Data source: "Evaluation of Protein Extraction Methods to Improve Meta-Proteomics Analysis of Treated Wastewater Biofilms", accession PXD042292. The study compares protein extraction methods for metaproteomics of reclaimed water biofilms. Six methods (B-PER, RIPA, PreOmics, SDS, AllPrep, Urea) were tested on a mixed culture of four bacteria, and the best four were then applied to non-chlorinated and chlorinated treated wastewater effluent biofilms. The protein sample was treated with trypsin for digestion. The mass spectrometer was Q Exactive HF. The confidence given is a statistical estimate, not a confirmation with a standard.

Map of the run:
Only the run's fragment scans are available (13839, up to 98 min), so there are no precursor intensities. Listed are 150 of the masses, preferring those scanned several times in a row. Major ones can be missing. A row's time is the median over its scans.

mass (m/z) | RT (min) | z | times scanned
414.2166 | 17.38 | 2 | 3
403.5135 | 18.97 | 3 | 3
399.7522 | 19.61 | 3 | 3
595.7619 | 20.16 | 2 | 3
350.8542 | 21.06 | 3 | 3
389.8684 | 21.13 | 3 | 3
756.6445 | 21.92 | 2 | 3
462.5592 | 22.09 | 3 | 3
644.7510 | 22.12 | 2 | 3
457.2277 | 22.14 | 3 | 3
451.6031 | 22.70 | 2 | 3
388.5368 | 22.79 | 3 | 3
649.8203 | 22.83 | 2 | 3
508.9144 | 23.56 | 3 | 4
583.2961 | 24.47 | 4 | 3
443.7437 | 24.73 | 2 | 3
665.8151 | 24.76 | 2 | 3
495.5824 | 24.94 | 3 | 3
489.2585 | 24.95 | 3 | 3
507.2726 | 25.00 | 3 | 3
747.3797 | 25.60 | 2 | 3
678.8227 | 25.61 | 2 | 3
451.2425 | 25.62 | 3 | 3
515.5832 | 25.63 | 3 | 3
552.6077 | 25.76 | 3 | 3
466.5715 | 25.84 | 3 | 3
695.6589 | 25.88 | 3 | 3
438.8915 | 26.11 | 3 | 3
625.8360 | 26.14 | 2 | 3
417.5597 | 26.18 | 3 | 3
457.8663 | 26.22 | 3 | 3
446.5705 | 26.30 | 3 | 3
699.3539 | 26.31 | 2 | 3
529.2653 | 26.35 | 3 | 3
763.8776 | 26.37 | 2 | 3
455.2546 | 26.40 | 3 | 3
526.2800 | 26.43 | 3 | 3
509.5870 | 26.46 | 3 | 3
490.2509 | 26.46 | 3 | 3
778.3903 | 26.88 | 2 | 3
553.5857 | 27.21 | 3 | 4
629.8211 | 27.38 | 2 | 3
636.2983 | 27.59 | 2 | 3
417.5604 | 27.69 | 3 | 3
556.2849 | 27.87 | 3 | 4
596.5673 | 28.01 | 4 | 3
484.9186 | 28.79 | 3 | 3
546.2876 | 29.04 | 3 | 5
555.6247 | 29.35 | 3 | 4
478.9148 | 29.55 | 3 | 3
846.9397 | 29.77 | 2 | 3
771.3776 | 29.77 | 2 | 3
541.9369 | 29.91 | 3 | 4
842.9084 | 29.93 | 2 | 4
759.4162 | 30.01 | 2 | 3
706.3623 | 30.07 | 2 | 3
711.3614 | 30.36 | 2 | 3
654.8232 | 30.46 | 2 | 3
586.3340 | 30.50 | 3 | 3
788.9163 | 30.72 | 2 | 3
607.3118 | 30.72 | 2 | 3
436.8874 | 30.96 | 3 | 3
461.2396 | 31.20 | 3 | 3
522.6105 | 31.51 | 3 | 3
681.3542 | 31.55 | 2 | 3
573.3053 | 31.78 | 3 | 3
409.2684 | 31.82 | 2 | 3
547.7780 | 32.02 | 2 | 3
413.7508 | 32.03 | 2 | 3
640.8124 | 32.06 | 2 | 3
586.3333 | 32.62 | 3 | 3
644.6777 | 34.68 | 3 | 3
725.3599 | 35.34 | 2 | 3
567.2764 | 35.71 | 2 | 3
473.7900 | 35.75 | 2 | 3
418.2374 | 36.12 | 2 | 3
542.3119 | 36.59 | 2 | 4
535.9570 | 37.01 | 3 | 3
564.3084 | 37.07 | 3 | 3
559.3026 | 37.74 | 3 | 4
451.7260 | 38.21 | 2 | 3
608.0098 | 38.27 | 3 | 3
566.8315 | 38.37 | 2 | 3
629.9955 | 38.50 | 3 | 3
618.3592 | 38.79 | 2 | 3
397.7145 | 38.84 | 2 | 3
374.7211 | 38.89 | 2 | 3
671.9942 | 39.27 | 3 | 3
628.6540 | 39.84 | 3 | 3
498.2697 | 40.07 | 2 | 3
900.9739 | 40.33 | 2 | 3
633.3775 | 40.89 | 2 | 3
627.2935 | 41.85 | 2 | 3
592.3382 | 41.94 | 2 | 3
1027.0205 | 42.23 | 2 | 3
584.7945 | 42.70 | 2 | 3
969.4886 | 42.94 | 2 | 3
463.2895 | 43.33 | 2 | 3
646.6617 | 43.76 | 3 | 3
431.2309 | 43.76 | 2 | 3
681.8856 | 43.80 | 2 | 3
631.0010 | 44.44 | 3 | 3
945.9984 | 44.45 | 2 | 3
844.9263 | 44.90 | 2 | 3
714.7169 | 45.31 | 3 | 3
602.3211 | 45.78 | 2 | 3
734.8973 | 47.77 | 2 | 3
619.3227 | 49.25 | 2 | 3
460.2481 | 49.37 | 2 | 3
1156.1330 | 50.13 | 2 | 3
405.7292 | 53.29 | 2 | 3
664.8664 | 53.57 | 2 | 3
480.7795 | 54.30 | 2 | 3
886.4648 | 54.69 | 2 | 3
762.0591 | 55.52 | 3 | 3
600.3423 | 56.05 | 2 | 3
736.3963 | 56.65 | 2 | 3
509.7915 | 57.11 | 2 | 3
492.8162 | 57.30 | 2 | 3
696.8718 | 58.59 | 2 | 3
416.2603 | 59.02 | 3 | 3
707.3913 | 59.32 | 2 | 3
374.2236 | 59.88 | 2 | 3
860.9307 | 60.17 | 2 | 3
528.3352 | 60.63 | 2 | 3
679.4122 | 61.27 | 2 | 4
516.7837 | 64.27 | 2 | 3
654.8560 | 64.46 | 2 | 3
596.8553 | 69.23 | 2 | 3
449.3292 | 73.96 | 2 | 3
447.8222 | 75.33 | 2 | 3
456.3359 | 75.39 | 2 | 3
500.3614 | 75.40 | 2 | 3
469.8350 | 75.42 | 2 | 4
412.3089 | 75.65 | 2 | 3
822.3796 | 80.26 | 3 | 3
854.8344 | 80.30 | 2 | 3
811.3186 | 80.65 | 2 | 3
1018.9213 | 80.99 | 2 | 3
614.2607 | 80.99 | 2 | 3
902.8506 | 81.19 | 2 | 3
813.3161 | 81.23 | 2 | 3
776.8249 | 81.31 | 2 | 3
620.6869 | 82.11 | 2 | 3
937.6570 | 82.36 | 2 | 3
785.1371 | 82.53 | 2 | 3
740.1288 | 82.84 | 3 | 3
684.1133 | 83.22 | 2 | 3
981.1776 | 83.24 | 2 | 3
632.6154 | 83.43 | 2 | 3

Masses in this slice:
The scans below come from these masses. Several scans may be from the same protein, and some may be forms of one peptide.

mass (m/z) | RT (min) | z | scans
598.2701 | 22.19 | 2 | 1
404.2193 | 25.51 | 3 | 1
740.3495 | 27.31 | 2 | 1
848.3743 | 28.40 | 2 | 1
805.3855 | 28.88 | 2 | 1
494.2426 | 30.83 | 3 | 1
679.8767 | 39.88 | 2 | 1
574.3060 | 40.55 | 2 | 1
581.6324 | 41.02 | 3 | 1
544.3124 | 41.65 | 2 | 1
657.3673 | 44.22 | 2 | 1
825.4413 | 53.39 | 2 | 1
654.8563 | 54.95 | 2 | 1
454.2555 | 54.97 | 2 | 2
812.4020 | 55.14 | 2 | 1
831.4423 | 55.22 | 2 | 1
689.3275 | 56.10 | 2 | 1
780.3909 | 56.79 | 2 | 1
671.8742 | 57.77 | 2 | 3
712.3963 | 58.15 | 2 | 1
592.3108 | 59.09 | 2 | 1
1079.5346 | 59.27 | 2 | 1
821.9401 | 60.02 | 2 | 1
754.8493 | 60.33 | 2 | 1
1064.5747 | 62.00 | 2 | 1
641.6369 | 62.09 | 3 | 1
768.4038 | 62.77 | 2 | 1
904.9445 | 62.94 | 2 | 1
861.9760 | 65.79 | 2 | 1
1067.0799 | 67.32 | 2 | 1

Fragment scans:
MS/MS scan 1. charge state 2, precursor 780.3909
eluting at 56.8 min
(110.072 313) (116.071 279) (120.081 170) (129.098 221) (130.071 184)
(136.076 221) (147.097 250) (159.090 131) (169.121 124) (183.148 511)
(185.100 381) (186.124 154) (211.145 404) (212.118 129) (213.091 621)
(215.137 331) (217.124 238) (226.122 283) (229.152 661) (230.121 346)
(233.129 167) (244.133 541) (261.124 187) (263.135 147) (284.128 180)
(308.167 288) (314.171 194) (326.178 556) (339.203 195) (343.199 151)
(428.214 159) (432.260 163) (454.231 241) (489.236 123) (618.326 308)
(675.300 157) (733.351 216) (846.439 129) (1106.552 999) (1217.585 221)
Fragment assignments: 136.076 -> imm(Y), 159.090 -> imm(W), 229.152 -> y2-NH3, 339.203 -> internal PIQ, 432.260 -> y3, 454.231 -> b4, 489.236 -> internal PYID, 618.326 -> y5, 675.300 -> internal PYIDGE, 733.351 -> y6, 846.439 -> y7, 1106.552 -> y9, 1217.585 -> y10-NH3
Peptide matches:
#1 DPIQPYIDGEWVK (90%)
Source protein: Cytosol non-specific dipeptidase (pepD, P15288, Escherichia coli)

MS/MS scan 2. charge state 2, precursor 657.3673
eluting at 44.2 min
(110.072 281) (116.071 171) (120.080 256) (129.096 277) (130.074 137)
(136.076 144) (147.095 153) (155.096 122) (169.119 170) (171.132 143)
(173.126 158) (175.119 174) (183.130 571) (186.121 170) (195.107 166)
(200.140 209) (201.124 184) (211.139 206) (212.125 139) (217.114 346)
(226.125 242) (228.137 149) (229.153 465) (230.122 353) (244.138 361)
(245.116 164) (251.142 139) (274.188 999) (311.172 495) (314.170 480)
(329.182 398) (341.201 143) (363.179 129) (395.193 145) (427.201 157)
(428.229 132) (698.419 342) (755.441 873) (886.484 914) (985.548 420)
Fragment assignments: 173.126 -> a2, 175.119 -> y1, 201.124 -> b2, 274.188 -> y2, 311.172 -> b3-H2O, 329.182 -> b3, 341.201 -> y6-NH3^2, 698.419 -> y6, 755.441 -> y7, 886.484 -> y8, 985.548 -> y9
Peptide matches:
#1 VTQVMGPVIDVR (99%)
Source protein: ATP synthase subunit beta (atpD, P63679, Staphylococcus aureus)

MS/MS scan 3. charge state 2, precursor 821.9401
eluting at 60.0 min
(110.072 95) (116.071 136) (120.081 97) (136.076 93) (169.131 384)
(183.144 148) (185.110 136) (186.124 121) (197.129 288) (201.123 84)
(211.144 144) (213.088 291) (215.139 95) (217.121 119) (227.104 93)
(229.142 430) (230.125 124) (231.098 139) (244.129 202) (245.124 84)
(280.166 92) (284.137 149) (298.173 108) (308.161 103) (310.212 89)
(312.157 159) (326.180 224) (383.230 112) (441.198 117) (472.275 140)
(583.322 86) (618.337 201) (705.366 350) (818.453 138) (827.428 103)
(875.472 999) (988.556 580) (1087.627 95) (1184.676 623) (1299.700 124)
Fragment assignments: 120.081 -> imm(F), 169.131 -> internal PV-CO, 197.129 -> internal PV, 201.123 -> internal LS, 213.088 -> b2-H2O, 215.139 -> internal TI, 231.098 -> b2, 280.166 -> internal LSP-H2O, 298.173 -> internal LSP, 310.212 -> internal PVI, 312.157 -> internal DPV, 441.198 -> b4-H2O, 618.337 -> y5, 705.366 -> y6, 818.453 -> y7, 875.472 -> y8, 988.556 -> y9, 1087.627 -> y10, 1184.676 -> y11, 1299.700 -> y12
Peptide matches:
#1 ETIDPVIGLSPFQAR (90%)
Source protein: Succinate--CoA ligase [ADP-forming] subunit beta (sucC, P66871, Staphylococcus aureus)

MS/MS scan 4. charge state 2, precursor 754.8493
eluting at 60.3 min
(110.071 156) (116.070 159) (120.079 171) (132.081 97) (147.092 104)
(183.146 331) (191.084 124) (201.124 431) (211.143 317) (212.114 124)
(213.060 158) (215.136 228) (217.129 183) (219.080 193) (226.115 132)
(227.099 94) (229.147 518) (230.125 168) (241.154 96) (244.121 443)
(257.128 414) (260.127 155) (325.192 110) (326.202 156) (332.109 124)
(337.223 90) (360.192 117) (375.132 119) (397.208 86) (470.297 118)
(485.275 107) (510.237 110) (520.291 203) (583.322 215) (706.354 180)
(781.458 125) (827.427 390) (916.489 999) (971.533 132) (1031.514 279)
Fragment assignments: 191.084 -> a2, 219.080 -> b2, 332.109 -> b3-H2O, 375.132 -> internal MQD, 397.208 -> internal DPIA, 520.291 -> y4, 706.354 -> y6, 916.489 -> y8, 1031.514 -> y9
Peptide matches:
#1 MSMQDPIADMLTR (90%)
Source protein: Small ribosomal subunit protein uS8 (rpsH, P0A7W9, Escherichia coli)

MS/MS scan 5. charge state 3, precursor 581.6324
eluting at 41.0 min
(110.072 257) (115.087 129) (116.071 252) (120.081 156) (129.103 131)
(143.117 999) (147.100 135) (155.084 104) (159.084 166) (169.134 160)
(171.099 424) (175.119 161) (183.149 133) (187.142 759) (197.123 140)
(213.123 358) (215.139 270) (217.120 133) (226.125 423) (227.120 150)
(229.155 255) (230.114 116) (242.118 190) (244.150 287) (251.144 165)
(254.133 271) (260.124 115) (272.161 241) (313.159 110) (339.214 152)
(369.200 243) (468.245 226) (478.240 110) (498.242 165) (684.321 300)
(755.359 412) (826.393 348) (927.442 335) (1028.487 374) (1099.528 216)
Fragment assignments: 110.072 -> imm(H), 143.117 -> a2, 175.119 -> y1, 215.139 -> internal IT, 230.114 -> internal SAA, 260.124 -> internal TSA, 272.161 -> b3, 369.200 -> y3, 498.242 -> y4, 684.321 -> y5, 755.359 -> y6, 826.393 -> y7, 927.442 -> y8, 1028.487 -> y9, 1099.528 -> y10
Peptide matches:
#1 GITITSAATTAAWEGHR (99%)
Source protein: Elongation factor G (fusA, P68790, Staphylococcus aureus)

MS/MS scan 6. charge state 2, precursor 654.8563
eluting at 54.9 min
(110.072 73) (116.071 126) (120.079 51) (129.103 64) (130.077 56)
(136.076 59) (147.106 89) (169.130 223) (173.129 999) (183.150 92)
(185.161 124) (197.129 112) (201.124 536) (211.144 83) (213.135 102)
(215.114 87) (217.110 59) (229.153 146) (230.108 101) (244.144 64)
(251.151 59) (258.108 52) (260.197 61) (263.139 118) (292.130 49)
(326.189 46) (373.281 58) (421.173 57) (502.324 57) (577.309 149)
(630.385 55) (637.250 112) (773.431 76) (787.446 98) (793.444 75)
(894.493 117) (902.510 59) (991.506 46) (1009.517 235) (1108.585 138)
Fragment assignments: 129.103 -> y1-H2O, 136.076 -> imm(Y), 173.129 -> a2, 201.124 -> b2, 258.108 -> internal QE, 260.197 -> y2, 292.130 -> internal YQ, 373.281 -> y3, 421.173 -> internal YQE, 502.324 -> y4, 630.385 -> y5, 793.444 -> y6, 894.493 -> y7, 991.506 -> y8-H2O, 1009.517 -> y8, 1108.585 -> y9
Peptide matches:
#1 SLVN(+0.98)TYQEILK (99%)
Source protein: Cytosol non-specific dipeptidase (pepD, P15288, Escherichia coli)

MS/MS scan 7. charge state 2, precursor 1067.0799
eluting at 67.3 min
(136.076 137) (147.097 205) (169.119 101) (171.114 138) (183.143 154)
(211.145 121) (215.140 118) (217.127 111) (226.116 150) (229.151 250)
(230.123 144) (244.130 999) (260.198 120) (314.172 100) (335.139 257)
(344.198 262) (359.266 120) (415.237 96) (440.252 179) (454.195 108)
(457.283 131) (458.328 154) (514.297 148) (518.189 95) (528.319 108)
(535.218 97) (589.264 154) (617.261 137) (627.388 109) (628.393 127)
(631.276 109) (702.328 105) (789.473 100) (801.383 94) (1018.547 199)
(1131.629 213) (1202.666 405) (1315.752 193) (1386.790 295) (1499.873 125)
Fragment assignments: 136.076 -> imm(Y), 171.114 -> b2, 260.198 -> y2, 335.139 -> internal NGY, 359.266 -> y3, 454.195 -> b5-NH3, 617.261 -> b6-NH3, 789.473 -> y7, 801.383 -> b8-NH3, 1018.547 -> y9, 1131.629 -> y10, 1202.666 -> y11, 1315.752 -> y12, 1386.790 -> y13, 1499.873 -> y14
Peptide matches:
#1 VAENGYIAIALNDTTEVVIK (99%)
Source protein: Sec translocon accessory complex subunit YajC (yajC, P0ADZ9, Escherichia coli)

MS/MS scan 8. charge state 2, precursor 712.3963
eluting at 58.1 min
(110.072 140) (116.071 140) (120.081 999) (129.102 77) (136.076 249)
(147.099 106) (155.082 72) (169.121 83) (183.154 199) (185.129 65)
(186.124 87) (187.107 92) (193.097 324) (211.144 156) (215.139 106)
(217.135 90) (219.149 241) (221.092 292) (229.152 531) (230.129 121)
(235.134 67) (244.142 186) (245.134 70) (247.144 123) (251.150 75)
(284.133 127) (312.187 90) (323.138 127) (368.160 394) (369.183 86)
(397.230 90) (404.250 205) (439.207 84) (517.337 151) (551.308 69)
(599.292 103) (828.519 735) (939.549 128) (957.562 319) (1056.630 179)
Fragment assignments: 120.081 -> imm(F), 129.102 -> y1-H2O, 136.076 -> imm(Y), 193.097 -> a2, 215.139 -> internal TI, 219.149 -> internal FV-CO, 221.092 -> b2, 247.144 -> internal FV, 368.160 -> b3, 404.250 -> y4, 517.337 -> y5, 828.519 -> y8, 939.549 -> y9-H2O, 957.562 -> y9, 1056.630 -> y10
Peptide matches:
#1 GYFVEPTIISGLK (99%)
Source protein: 1-pyrroline-5-carboxylate dehydrogenase (rocA, P63939, Staphylococcus aureus)

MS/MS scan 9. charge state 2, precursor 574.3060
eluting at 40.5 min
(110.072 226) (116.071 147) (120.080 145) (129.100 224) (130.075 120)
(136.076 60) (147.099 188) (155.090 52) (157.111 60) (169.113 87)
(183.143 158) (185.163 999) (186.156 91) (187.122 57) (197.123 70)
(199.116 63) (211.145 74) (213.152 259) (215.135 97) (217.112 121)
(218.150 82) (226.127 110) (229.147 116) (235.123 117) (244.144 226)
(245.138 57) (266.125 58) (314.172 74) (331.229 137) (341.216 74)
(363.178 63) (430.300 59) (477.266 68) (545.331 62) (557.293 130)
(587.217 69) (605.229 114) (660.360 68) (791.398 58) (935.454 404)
Fragment assignments: 185.163 -> a2, 218.150 -> y2, 430.300 -> y4, 545.331 -> y5, 660.360 -> y6, 791.398 -> y7, 935.454 -> y9
Peptide matches:
#1 LVGSMDDVIAK (99%)
Source protein: ATP synthase subunit beta (atpD, P63679, Staphylococcus aureus)

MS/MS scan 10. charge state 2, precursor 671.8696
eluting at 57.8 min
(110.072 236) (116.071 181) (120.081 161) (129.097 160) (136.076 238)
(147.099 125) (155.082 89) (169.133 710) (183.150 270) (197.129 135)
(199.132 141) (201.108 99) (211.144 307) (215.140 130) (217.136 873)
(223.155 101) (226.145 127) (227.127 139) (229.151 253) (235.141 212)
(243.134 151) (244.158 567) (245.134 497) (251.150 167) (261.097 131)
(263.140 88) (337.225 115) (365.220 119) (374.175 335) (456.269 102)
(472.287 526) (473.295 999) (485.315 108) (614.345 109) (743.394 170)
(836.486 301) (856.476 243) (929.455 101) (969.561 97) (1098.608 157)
Fragment assignments: 217.136 -> a2, 245.134 -> b2, 374.175 -> b3, 485.315 -> y5, 614.345 -> y6, 743.394 -> y7, 856.476 -> y8, 929.455 -> b8, 969.561 -> y9, 1098.608 -> y10
Peptide matches:
#1 LMEILEEAGLPK (99%)
Source protein: 1-pyrroline-5-carboxylate dehydrogenase (rocA, P63939, Staphylococcus aureus)

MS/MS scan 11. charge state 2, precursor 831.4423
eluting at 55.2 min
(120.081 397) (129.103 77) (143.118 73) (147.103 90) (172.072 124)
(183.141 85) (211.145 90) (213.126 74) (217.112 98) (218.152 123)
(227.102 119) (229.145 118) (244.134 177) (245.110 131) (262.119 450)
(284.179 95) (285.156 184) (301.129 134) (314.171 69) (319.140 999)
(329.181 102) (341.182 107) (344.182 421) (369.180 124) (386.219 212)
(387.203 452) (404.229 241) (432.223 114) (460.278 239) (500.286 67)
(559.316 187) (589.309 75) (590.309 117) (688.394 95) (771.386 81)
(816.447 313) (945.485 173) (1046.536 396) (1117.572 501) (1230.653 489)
Fragment assignments: 120.081 -> imm(F), 129.103 -> y1-H2O, 172.072 -> internal NG, 218.152 -> y2, 262.119 -> b2, 285.156 -> internal NGI, 301.129 -> b3-H2O, 314.171 -> internal LEA, 319.140 -> b3, 329.181 -> y3-H2O, 404.229 -> a4, 432.223 -> b4, 460.278 -> y4, 688.394 -> y6, 816.447 -> y8, 945.485 -> y9, 1046.536 -> y10, 1117.572 -> y11, 1230.653 -> y12
Peptide matches:
#1 FNGILATEGAEVLEAK (99%)
Source protein: Small ribosomal subunit protein bS6 (rpsF, P66595, Staphylococcus aureus)

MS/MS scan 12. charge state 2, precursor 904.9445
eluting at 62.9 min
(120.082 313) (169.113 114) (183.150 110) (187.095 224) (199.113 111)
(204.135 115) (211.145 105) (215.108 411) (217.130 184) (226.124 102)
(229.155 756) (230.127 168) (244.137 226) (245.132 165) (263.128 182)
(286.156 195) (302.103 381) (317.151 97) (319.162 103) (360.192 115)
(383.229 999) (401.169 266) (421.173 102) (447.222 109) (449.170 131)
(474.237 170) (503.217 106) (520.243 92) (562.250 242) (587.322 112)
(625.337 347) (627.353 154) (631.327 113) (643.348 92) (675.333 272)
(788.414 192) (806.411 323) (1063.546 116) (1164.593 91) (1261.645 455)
Fragment assignments: 120.082 -> imm(F), 204.135 -> y2, 319.162 -> y3, 401.169 -> b4, 447.222 -> y4, 449.170 -> internal DADF, 474.237 -> internal PTFQ, 562.250 -> y5, 587.322 -> internal PTFQI, 631.327 -> y11^2, 675.333 -> y6, 788.414 -> y7, 1063.546 -> y9, 1164.593 -> y10, 1261.645 -> y11
Peptide matches:
#1 VDADFPTFQILDQDGK (99%)
Source protein: Pyruvate dehydrogenase E1 component subunit alpha (pdhA, A0A4U3MLI3, Enterococcus faecalis)

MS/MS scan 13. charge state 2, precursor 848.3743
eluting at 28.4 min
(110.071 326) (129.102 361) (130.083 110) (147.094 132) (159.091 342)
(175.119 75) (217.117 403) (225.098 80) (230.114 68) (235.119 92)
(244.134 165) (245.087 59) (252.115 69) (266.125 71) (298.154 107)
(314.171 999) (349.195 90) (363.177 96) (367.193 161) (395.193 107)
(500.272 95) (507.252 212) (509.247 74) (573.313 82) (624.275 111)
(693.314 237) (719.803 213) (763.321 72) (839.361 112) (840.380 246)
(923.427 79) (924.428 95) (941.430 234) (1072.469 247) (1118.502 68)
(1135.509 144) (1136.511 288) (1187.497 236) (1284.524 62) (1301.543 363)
Fragment assignments: 110.071 -> imm(H), 175.119 -> y1, 225.098 -> internal SH, 507.252 -> y5, 509.247 -> b5, 624.275 -> b6, 693.314 -> y7, 719.803 -> y13^2, 763.321 -> y14^2, 839.361 -> parent-H2O^2, 840.380 -> y8, 923.427 -> y9-H2O, 941.430 -> y9, 1072.469 -> y10, 1187.497 -> y11, 1284.524 -> y12-NH3, 1301.543 -> y12
Peptide matches:
#1 LGSHNDMTFGEGTSSR (99%)
Source protein: Antigen 43 (flu, P39180, Escherichia coli)

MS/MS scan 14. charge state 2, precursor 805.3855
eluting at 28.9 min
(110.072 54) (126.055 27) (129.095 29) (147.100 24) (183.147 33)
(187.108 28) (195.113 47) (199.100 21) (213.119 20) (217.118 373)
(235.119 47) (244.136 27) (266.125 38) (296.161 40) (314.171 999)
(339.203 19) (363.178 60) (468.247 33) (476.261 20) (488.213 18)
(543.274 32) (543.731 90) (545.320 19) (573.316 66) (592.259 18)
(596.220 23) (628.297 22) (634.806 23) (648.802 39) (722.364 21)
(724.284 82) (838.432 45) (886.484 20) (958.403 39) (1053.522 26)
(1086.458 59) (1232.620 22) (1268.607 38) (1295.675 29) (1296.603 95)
Fragment assignments: 110.072 -> imm(H), 468.247 -> y4, 1053.522 -> y10
Peptide matches:
#1 NGTFHSAQALDYGTK (60%)
Source protein: Succinate--CoA ligase [ADP-forming] subunit alpha (sucD, S7WFW1, Acinetobacter junii), if the peptide is right

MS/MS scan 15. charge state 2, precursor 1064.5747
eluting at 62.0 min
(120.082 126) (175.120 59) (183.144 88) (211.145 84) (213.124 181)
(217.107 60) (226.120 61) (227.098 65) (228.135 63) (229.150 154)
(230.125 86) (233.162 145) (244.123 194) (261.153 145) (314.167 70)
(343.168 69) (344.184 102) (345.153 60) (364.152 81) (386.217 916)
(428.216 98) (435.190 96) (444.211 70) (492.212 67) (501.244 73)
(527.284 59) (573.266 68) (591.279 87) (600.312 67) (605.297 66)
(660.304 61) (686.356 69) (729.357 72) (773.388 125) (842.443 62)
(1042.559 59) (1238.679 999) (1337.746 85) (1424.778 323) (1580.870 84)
Fragment assignments: 120.082 -> imm(F), 175.120 -> y1, 228.135 -> internal AGV, 364.152 -> internal FTD, 386.217 -> y3, 435.190 -> internal FTDA, 501.244 -> y4, 600.312 -> y5, 605.297 -> b6, 686.356 -> b7-H2O, 729.357 -> y6, 773.388 -> b8-H2O, 842.443 -> y7, 1042.559 -> y9, 1238.679 -> y11, 1337.746 -> y12, 1424.778 -> y13, 1580.870 -> y15
Peptide matches:
#1 IFTDAGVSVPVTVIEVDPNR (99%)
Source protein: Large ribosomal subunit protein uL3 (rplC, S7WH38, Acinetobacter junii)

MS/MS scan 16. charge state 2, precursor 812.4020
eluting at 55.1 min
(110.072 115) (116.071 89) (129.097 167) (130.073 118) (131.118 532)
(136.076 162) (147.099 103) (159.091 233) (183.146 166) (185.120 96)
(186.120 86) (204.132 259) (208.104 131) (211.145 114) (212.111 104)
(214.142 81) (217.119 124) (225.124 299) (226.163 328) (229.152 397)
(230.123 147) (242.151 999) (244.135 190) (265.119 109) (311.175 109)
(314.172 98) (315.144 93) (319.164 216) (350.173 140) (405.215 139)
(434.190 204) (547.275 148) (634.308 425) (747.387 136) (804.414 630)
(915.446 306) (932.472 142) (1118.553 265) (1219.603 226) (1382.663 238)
Fragment assignments: 136.076 -> imm(Y), 159.091 -> imm(W), 204.132 -> y2, 225.124 -> b2-NH3, 242.151 -> b2, 265.119 -> internal YT, 315.144 -> internal WQ, 319.164 -> y3, 405.215 -> b3, 434.190 -> y4, 547.275 -> y5, 634.308 -> y6, 747.387 -> y7, 804.414 -> y8, 915.446 -> y9-NH3, 932.472 -> y9, 1118.553 -> y10, 1219.603 -> y11, 1382.663 -> y12
Peptide matches:
#1 LQYTWQGLSLDDGK (99%)
Source protein: Antigen 43 (flu, P39180, Escherichia coli)

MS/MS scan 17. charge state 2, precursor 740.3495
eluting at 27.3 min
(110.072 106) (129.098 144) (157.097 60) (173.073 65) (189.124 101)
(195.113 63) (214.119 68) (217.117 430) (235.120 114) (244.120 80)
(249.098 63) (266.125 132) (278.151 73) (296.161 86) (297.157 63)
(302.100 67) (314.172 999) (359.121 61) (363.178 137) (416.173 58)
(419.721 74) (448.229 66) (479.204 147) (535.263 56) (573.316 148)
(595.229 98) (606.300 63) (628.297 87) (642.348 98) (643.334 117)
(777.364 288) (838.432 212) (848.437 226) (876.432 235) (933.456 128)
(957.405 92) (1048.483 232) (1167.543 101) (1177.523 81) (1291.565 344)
Fragment assignments: 189.124 -> y2, 214.119 -> internal GGV, 302.100 -> internal GDE, 359.121 -> internal GDEG, 448.229 -> b4, 535.263 -> b5, 606.300 -> b6, 777.364 -> b8, 848.437 -> a9, 876.432 -> b9, 933.456 -> b10, 1048.483 -> b11, 1177.523 -> b12, 1291.565 -> b14
Peptide matches:
#1 RYGASAGNVGDEGGVA (99%)
Source protein: Enolase 1 (ENO1, P00924, Saccharomyces cerevisiae), a common contaminant

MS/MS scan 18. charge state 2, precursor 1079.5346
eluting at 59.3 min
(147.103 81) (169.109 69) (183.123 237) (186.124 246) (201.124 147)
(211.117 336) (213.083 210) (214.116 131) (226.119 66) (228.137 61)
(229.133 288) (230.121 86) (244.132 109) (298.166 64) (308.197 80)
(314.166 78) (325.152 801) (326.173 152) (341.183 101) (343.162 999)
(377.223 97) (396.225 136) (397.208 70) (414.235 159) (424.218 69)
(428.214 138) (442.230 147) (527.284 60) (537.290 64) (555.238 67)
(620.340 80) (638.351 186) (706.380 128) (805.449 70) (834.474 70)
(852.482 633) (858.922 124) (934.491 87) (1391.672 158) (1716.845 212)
Fragment assignments: 201.124 -> a2, 325.152 -> b3-H2O, 326.173 -> internal PDI, 343.162 -> b3, 377.223 -> y3, 414.235 -> a4, 424.218 -> b4-H2O, 442.230 -> b4, 555.238 -> internal PDIGGD, 706.380 -> y6, 805.449 -> y7, 858.922 -> y16^2, 934.491 -> y8, 1391.672 -> y13, 1716.845 -> y16
Peptide matches:
#1 EVNVPDIGGDEVEVTEVMVK (90%)
Source protein: Dihydrolipoyllysine-residue acetyltransferase component of pyruvate dehydrogenase complex (aceF, P06959, Escherichia coli)

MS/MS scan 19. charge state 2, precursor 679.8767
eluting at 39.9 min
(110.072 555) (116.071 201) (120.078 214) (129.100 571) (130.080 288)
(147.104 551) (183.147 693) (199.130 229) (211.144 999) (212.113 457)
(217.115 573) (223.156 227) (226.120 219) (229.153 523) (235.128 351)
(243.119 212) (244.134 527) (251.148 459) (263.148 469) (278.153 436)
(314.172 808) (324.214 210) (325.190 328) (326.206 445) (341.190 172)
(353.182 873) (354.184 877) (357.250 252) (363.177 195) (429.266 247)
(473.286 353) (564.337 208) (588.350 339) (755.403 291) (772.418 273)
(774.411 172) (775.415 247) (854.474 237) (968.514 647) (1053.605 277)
Fragment assignments: 278.153 -> y2, 755.403 -> b7, 772.418 -> y7-H2O, 854.474 -> b8, 968.514 -> b9
Peptide matches:
#1 DRVVVEGVNIMK (90%)
Source protein: Large ribosomal subunit protein uL24 (rplX, P60734, Staphylococcus aureus)

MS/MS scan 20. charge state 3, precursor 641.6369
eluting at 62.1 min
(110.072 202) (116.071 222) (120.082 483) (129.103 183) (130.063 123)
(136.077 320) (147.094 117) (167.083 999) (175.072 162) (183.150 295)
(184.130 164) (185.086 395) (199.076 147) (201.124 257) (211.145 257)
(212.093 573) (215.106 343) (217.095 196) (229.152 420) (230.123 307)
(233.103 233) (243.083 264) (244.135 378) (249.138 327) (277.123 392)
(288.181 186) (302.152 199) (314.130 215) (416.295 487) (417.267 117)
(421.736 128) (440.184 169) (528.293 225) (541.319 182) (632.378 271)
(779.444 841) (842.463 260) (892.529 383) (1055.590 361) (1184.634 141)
Fragment assignments: 120.082 -> imm(F), 129.103 -> y1-H2O, 136.077 -> imm(Y), 243.083 -> b2-H2O, 416.295 -> y3, 440.184 -> internal FEY, 528.293 -> y8^2, 632.378 -> y5, 779.444 -> y6, 892.529 -> y7, 1055.590 -> y8, 1184.634 -> y9
Peptide matches:
#1 EMDSEFEYLFTDLRK (90%)
Source protein: PFL-like enzyme TdcE (tdcE, P42632, Escherichia coli)

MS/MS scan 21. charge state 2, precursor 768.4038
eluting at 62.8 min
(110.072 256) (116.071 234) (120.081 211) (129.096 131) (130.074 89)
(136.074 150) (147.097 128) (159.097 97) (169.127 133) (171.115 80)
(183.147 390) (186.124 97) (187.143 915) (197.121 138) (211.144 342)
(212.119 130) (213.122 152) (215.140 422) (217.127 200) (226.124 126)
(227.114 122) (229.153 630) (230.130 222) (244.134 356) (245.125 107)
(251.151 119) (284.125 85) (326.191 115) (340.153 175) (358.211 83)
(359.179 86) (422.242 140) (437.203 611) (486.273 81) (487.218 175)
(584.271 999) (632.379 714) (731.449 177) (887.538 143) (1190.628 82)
Fragment assignments: 120.081 -> imm(F), 187.143 -> a2, 215.140 -> b2, 358.211 -> internal PLF, 422.242 -> y3, 486.273 -> internal PLFQ, 632.379 -> y5, 731.449 -> y6, 887.538 -> y8, 1190.628 -> y11
Peptide matches:
#1 TIMGDMGVVPLFQK (90%)
Source protein: Peptide ABC transporter substrate-binding protein (EY666_03445, A0A1J6Y2W1, Enterococcus faecalis)

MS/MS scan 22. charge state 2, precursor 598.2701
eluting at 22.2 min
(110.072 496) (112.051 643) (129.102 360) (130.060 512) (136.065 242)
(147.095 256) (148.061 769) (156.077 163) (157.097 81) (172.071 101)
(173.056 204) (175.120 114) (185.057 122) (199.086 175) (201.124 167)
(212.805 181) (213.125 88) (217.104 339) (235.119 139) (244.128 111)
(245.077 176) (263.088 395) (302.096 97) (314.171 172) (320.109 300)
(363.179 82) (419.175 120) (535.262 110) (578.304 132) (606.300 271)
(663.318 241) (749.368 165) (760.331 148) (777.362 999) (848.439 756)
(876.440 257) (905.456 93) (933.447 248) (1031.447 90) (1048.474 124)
Compared with scan 17, this peptide measures about 284.16 Da lighter. The peaks in common include that scan's b5, b6, b8, b9, b10 and b11.
Fragment assignments: 129.102 -> internal VG-CO, 148.061 -> y1, 157.097 -> internal VG, 172.071 -> internal GN, 173.056 -> internal GD, 245.077 -> y2-H2O, 263.088 -> y2, 302.096 -> y3-H2O, 320.109 -> y3, 419.175 -> y4, 535.262 -> b5, 578.304 -> a6, 606.300 -> b6, 663.318 -> b7, 749.368 -> a8, 760.331 -> b8-NH3, 777.362 -> b8, 848.439 -> a9, 876.440 -> b9, 905.456 -> a10, 933.447 -> b10, 1031.447 -> b11-NH3, 1048.474 -> b11
Peptide matches:
#1 RYGASAGNVGDE (99%)
Source protein: Enolase 1 (ENO1, P00924, Saccharomyces cerevisiae), a common contaminant

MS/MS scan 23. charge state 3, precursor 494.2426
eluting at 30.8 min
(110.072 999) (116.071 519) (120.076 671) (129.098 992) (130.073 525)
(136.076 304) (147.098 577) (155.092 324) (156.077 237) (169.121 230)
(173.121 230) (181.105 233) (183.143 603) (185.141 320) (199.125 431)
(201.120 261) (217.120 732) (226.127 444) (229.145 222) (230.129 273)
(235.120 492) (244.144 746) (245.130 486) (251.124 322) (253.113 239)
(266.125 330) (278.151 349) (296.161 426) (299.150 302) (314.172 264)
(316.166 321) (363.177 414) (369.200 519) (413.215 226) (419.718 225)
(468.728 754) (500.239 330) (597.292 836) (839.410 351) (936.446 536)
Fragment assignments: 110.072 -> imm(H), 299.150 -> y5^2, 316.166 -> internal PFA, 369.200 -> y3, 413.215 -> internal PFAP, 468.728 -> y9^2, 500.239 -> y4, 597.292 -> y5, 936.446 -> y9
Peptide matches:
#1 AGTPFAPGANPMHGR (90%)
Source protein: PFL-like enzyme TdcE (tdcE, P42632, Escherichia coli)

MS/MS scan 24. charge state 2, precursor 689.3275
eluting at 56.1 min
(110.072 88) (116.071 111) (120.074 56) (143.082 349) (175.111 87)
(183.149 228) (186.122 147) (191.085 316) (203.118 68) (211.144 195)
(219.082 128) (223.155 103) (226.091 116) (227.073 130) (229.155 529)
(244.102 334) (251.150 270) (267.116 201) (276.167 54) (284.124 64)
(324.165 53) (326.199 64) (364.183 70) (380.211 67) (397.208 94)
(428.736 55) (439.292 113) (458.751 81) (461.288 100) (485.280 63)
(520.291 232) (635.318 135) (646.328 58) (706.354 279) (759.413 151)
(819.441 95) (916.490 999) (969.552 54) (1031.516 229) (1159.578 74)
Relative to scan 4, the neutral mass is about 131.04 Da lighter. Shared peaks include that scan's y4, y6, y8 and y9.
Fragment assignments: 191.085 -> a2, 219.082 -> b2, 276.167 -> y2, 397.208 -> internal DPIA, 458.751 -> y8^2, 520.291 -> y4, 635.318 -> y5, 706.354 -> y6, 819.441 -> y7, 916.490 -> y8, 1031.516 -> y9, 1159.578 -> y10
Peptide matches:
#1 SMQDPIADMLTR (99%)
Source protein: Small ribosomal subunit protein uS8 (rpsH, P0A7W9, Escherichia coli)

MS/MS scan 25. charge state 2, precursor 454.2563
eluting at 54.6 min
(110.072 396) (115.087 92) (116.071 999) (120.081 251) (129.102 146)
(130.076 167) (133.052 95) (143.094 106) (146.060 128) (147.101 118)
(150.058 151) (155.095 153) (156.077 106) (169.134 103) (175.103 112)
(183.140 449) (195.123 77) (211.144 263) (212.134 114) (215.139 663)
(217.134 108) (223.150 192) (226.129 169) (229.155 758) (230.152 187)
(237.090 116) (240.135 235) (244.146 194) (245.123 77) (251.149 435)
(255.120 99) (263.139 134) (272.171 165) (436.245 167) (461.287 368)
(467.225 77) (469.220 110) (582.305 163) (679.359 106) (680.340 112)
Fragment assignments: none made
Peptide matches: none found

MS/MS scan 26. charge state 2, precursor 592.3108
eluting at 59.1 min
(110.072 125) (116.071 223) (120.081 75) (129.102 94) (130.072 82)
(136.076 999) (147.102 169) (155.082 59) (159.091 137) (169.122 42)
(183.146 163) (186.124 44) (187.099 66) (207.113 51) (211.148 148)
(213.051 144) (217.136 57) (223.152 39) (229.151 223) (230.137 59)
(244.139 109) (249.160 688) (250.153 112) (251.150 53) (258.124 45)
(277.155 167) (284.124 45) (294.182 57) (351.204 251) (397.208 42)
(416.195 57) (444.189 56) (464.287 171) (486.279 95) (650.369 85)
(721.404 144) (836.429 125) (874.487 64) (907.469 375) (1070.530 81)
Fragment assignments: 120.081 -> imm(F), 129.102 -> y1-H2O, 136.076 -> imm(Y), 159.091 -> imm(W), 249.160 -> a2, 258.124 -> internal AW, 277.155 -> b2, 294.182 -> y2, 351.204 -> y3, 444.189 -> internal ADAW, 464.287 -> y4, 650.369 -> y5, 721.404 -> y6, 836.429 -> y7, 907.469 -> y8, 1070.530 -> y9
Peptide matches:
#1 LYADAWLGFK (99%)
Source protein: PFL-like enzyme TdcE (tdcE, P42632, Escherichia coli)

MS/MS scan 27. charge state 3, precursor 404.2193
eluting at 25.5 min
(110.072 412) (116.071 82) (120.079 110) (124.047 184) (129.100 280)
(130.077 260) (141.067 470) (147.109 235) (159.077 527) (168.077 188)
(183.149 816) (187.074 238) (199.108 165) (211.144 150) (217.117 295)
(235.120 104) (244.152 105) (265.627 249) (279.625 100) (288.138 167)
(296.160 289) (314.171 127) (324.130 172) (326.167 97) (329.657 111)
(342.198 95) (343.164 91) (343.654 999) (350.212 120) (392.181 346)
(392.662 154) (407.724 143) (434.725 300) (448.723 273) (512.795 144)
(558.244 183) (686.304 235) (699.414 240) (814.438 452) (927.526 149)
Fragment assignments: none made
Peptide matches: no confident match

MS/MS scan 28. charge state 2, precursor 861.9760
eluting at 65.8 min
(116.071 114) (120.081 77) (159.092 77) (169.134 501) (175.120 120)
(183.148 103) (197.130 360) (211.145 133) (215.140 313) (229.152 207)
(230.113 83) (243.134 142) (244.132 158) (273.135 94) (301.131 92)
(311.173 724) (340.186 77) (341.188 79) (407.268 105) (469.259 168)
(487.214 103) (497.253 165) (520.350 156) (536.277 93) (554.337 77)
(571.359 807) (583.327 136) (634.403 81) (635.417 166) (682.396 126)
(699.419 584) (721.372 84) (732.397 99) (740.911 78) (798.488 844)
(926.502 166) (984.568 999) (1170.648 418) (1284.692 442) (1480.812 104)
Fragment assignments: 159.092 -> imm(W), 169.134 -> internal PV-CO, 175.120 -> y1, 183.148 -> internal LP-CO, 197.130 -> internal PV, 211.145 -> internal LP, 215.140 -> a2, 243.134 -> b2, 273.135 -> internal NW-CO, 301.131 -> internal NW, 311.173 -> internal PVN, 340.186 -> b3, 487.214 -> internal NWW, 497.253 -> internal PVNW, 536.277 -> b5-NH3, 554.337 -> y5-NH3, 571.359 -> y5, 682.396 -> y6-NH3, 699.419 -> y6, 721.372 -> b6-H2O, 732.397 -> y12-NH3^2, 740.911 -> y12^2, 798.488 -> y7, 984.568 -> y8, 1170.648 -> y9, 1284.692 -> y10, 1480.812 -> y12
Peptide matches:
#1 ELPVNWWVQPSVIR (99%)
Source protein: Antigen 43 (flu, P39180, Escherichia coli)

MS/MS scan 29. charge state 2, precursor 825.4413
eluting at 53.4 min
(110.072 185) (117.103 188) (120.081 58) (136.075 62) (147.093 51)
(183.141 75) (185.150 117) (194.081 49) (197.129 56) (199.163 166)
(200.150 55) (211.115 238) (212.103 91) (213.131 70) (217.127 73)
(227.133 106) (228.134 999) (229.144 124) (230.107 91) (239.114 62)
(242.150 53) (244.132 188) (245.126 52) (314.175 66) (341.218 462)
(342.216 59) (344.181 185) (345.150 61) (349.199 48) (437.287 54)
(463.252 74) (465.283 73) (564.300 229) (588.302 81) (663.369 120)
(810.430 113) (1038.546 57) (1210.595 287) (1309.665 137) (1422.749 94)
Fragment assignments: 120.081 -> imm(F), 228.134 -> b2, 242.150 -> internal QL, 341.218 -> b3, 463.252 -> y4, 564.300 -> y5, 663.369 -> y6, 810.430 -> y7, 1038.546 -> y9, 1210.595 -> y11, 1309.665 -> y12, 1422.749 -> y13
Peptide matches:
#1 VQLVGDDLFVTNTTK (99%)
Source protein: Enolase (eno, P0DM31, Enterococcus faecalis)

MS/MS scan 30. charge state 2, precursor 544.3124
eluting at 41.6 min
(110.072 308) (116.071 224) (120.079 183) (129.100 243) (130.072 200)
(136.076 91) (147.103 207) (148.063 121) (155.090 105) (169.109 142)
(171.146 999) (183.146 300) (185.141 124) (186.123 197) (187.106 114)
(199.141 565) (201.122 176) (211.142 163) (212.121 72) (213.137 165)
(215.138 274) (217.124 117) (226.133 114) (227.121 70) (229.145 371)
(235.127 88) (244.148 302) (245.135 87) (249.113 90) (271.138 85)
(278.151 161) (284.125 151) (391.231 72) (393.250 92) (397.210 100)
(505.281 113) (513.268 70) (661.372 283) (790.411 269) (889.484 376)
Fragment assignments: 129.100 -> y1-H2O, 199.141 -> b2, 271.138 -> internal GVN, 278.151 -> y2, 391.231 -> y3, 505.281 -> y4, 661.372 -> y6, 790.411 -> y7, 889.484 -> y8
Peptide matches:
#1 VVVEGVNIMK (99%)
Source protein: Large ribosomal subunit protein uL24 (rplX, P60734, Staphylococcus aureus)

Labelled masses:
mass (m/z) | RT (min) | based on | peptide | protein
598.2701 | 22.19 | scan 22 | RYGASAGNVGDE | ENO1 of Saccharomyces cerevisiae, a contaminant
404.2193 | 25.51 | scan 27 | no label | -
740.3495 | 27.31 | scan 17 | RYGASAGNVGDEGGVA | ENO1 of Saccharomyces cerevisiae, a contaminant
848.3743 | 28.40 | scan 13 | LGSHNDMTFGEGTSSR | flu
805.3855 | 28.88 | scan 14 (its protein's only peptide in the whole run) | NGTFHSAQALDYGTK (uncertain) | sucD, if the peptide is right (rests on one peptide)
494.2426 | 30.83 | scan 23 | AGTPFAPGANPMHGR | tdcE
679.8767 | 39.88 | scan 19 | DRVVVEGVNIMK | rplX
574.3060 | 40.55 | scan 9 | LVGSMDDVIAK | atpD
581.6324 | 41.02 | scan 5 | GITITSAATTAAWEGHR | fusA
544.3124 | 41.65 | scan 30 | VVVEGVNIMK | rplX
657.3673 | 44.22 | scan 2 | VTQVMGPVIDVR | atpD
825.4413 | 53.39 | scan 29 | VQLVGDDLFVTNTTK | eno
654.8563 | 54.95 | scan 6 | SLVN(+0.98)TYQEILK | pepD
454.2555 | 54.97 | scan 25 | no label | -
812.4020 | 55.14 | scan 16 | LQYTWQGLSLDDGK | flu
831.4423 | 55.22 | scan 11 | FNGILATEGAEVLEAK | rpsF
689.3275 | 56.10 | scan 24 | SMQDPIADMLTR | rpsH
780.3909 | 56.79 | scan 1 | DPIQPYIDGEWVK | pepD
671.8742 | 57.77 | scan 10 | LMEILEEAGLPK | rocA
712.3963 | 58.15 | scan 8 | GYFVEPTIISGLK | rocA
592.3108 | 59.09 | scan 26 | LYADAWLGFK | tdcE
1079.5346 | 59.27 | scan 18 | EVNVPDIGGDEVEVTEVMVK | aceF
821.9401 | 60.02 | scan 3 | ETIDPVIGLSPFQAR | sucC
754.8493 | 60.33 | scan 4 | MSMQDPIADMLTR | rpsH
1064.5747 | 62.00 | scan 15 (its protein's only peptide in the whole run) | IFTDAGVSVPVTVIEVDPNR | rplC (rests on one peptide)
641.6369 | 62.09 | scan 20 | EMDSEFEYLFTDLRK | tdcE
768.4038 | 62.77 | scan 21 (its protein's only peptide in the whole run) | TIMGDMGVVPLFQK | Peptide ABC transporter substrate-binding protein (A0A1J6Y2W1) (rests on one peptide)
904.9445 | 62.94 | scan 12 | VDADFPTFQILDQDGK | pdhA
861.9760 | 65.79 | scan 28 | ELPVNWWVQPSVIR | flu
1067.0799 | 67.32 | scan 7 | VAENGYIAIALNDTTEVVIK | yajC

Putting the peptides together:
- Scans 1 and 6: 2 peptides of Cytosol non-specific dipeptidase (pepD, P15288, Escherichia coli). These scans cover residues 94-106 and 278-288 of its 485 residues.
- Scans 2 and 9: 2 peptides of ATP synthase subunit beta (atpD, P63679, Staphylococcus aureus). These scans cover residues 6-17 and 452-462 of its 470 residues.
- Scans 4 and 24: 2 peptides of Small ribosomal subunit protein uS8 (rpsH, P0A7W9, Escherichia coli). These scans cover residues 1-13 of its 130 residues.
- Scans 8 and 10: 2 peptides of 1-pyrroline-5-carboxylate dehydrogenase (rocA, P63939, Staphylococcus aureus). These scans cover residues 217-228 and 394-406 of its 514 residues.
- Scans 13, 16 and 28: 3 peptides of Antigen 43 (flu, P39180, Escherichia coli). These scans cover residues 889-902, 924-939 and 952-965 of its 1039 residues.
- Scans 17 and 22: 2 peptides of Enolase 1 (ENO1, P00924, Saccharomyces cerevisiae), a common contaminant. These scans cover residues 201-216 of its 437 residues.
- Scans 19 and 30: 2 peptides of Large ribosomal subunit protein uL24 (rplX, P60734, Staphylococcus aureus). These scans cover residues 31-42 of its 105 residues.
- Scans 20, 23 and 26: 3 peptides of PFL-like enzyme TdcE (tdcE, P42632, Escherichia coli). These scans cover residues 11-20, 133-147 and 630-644 of its 764 residues.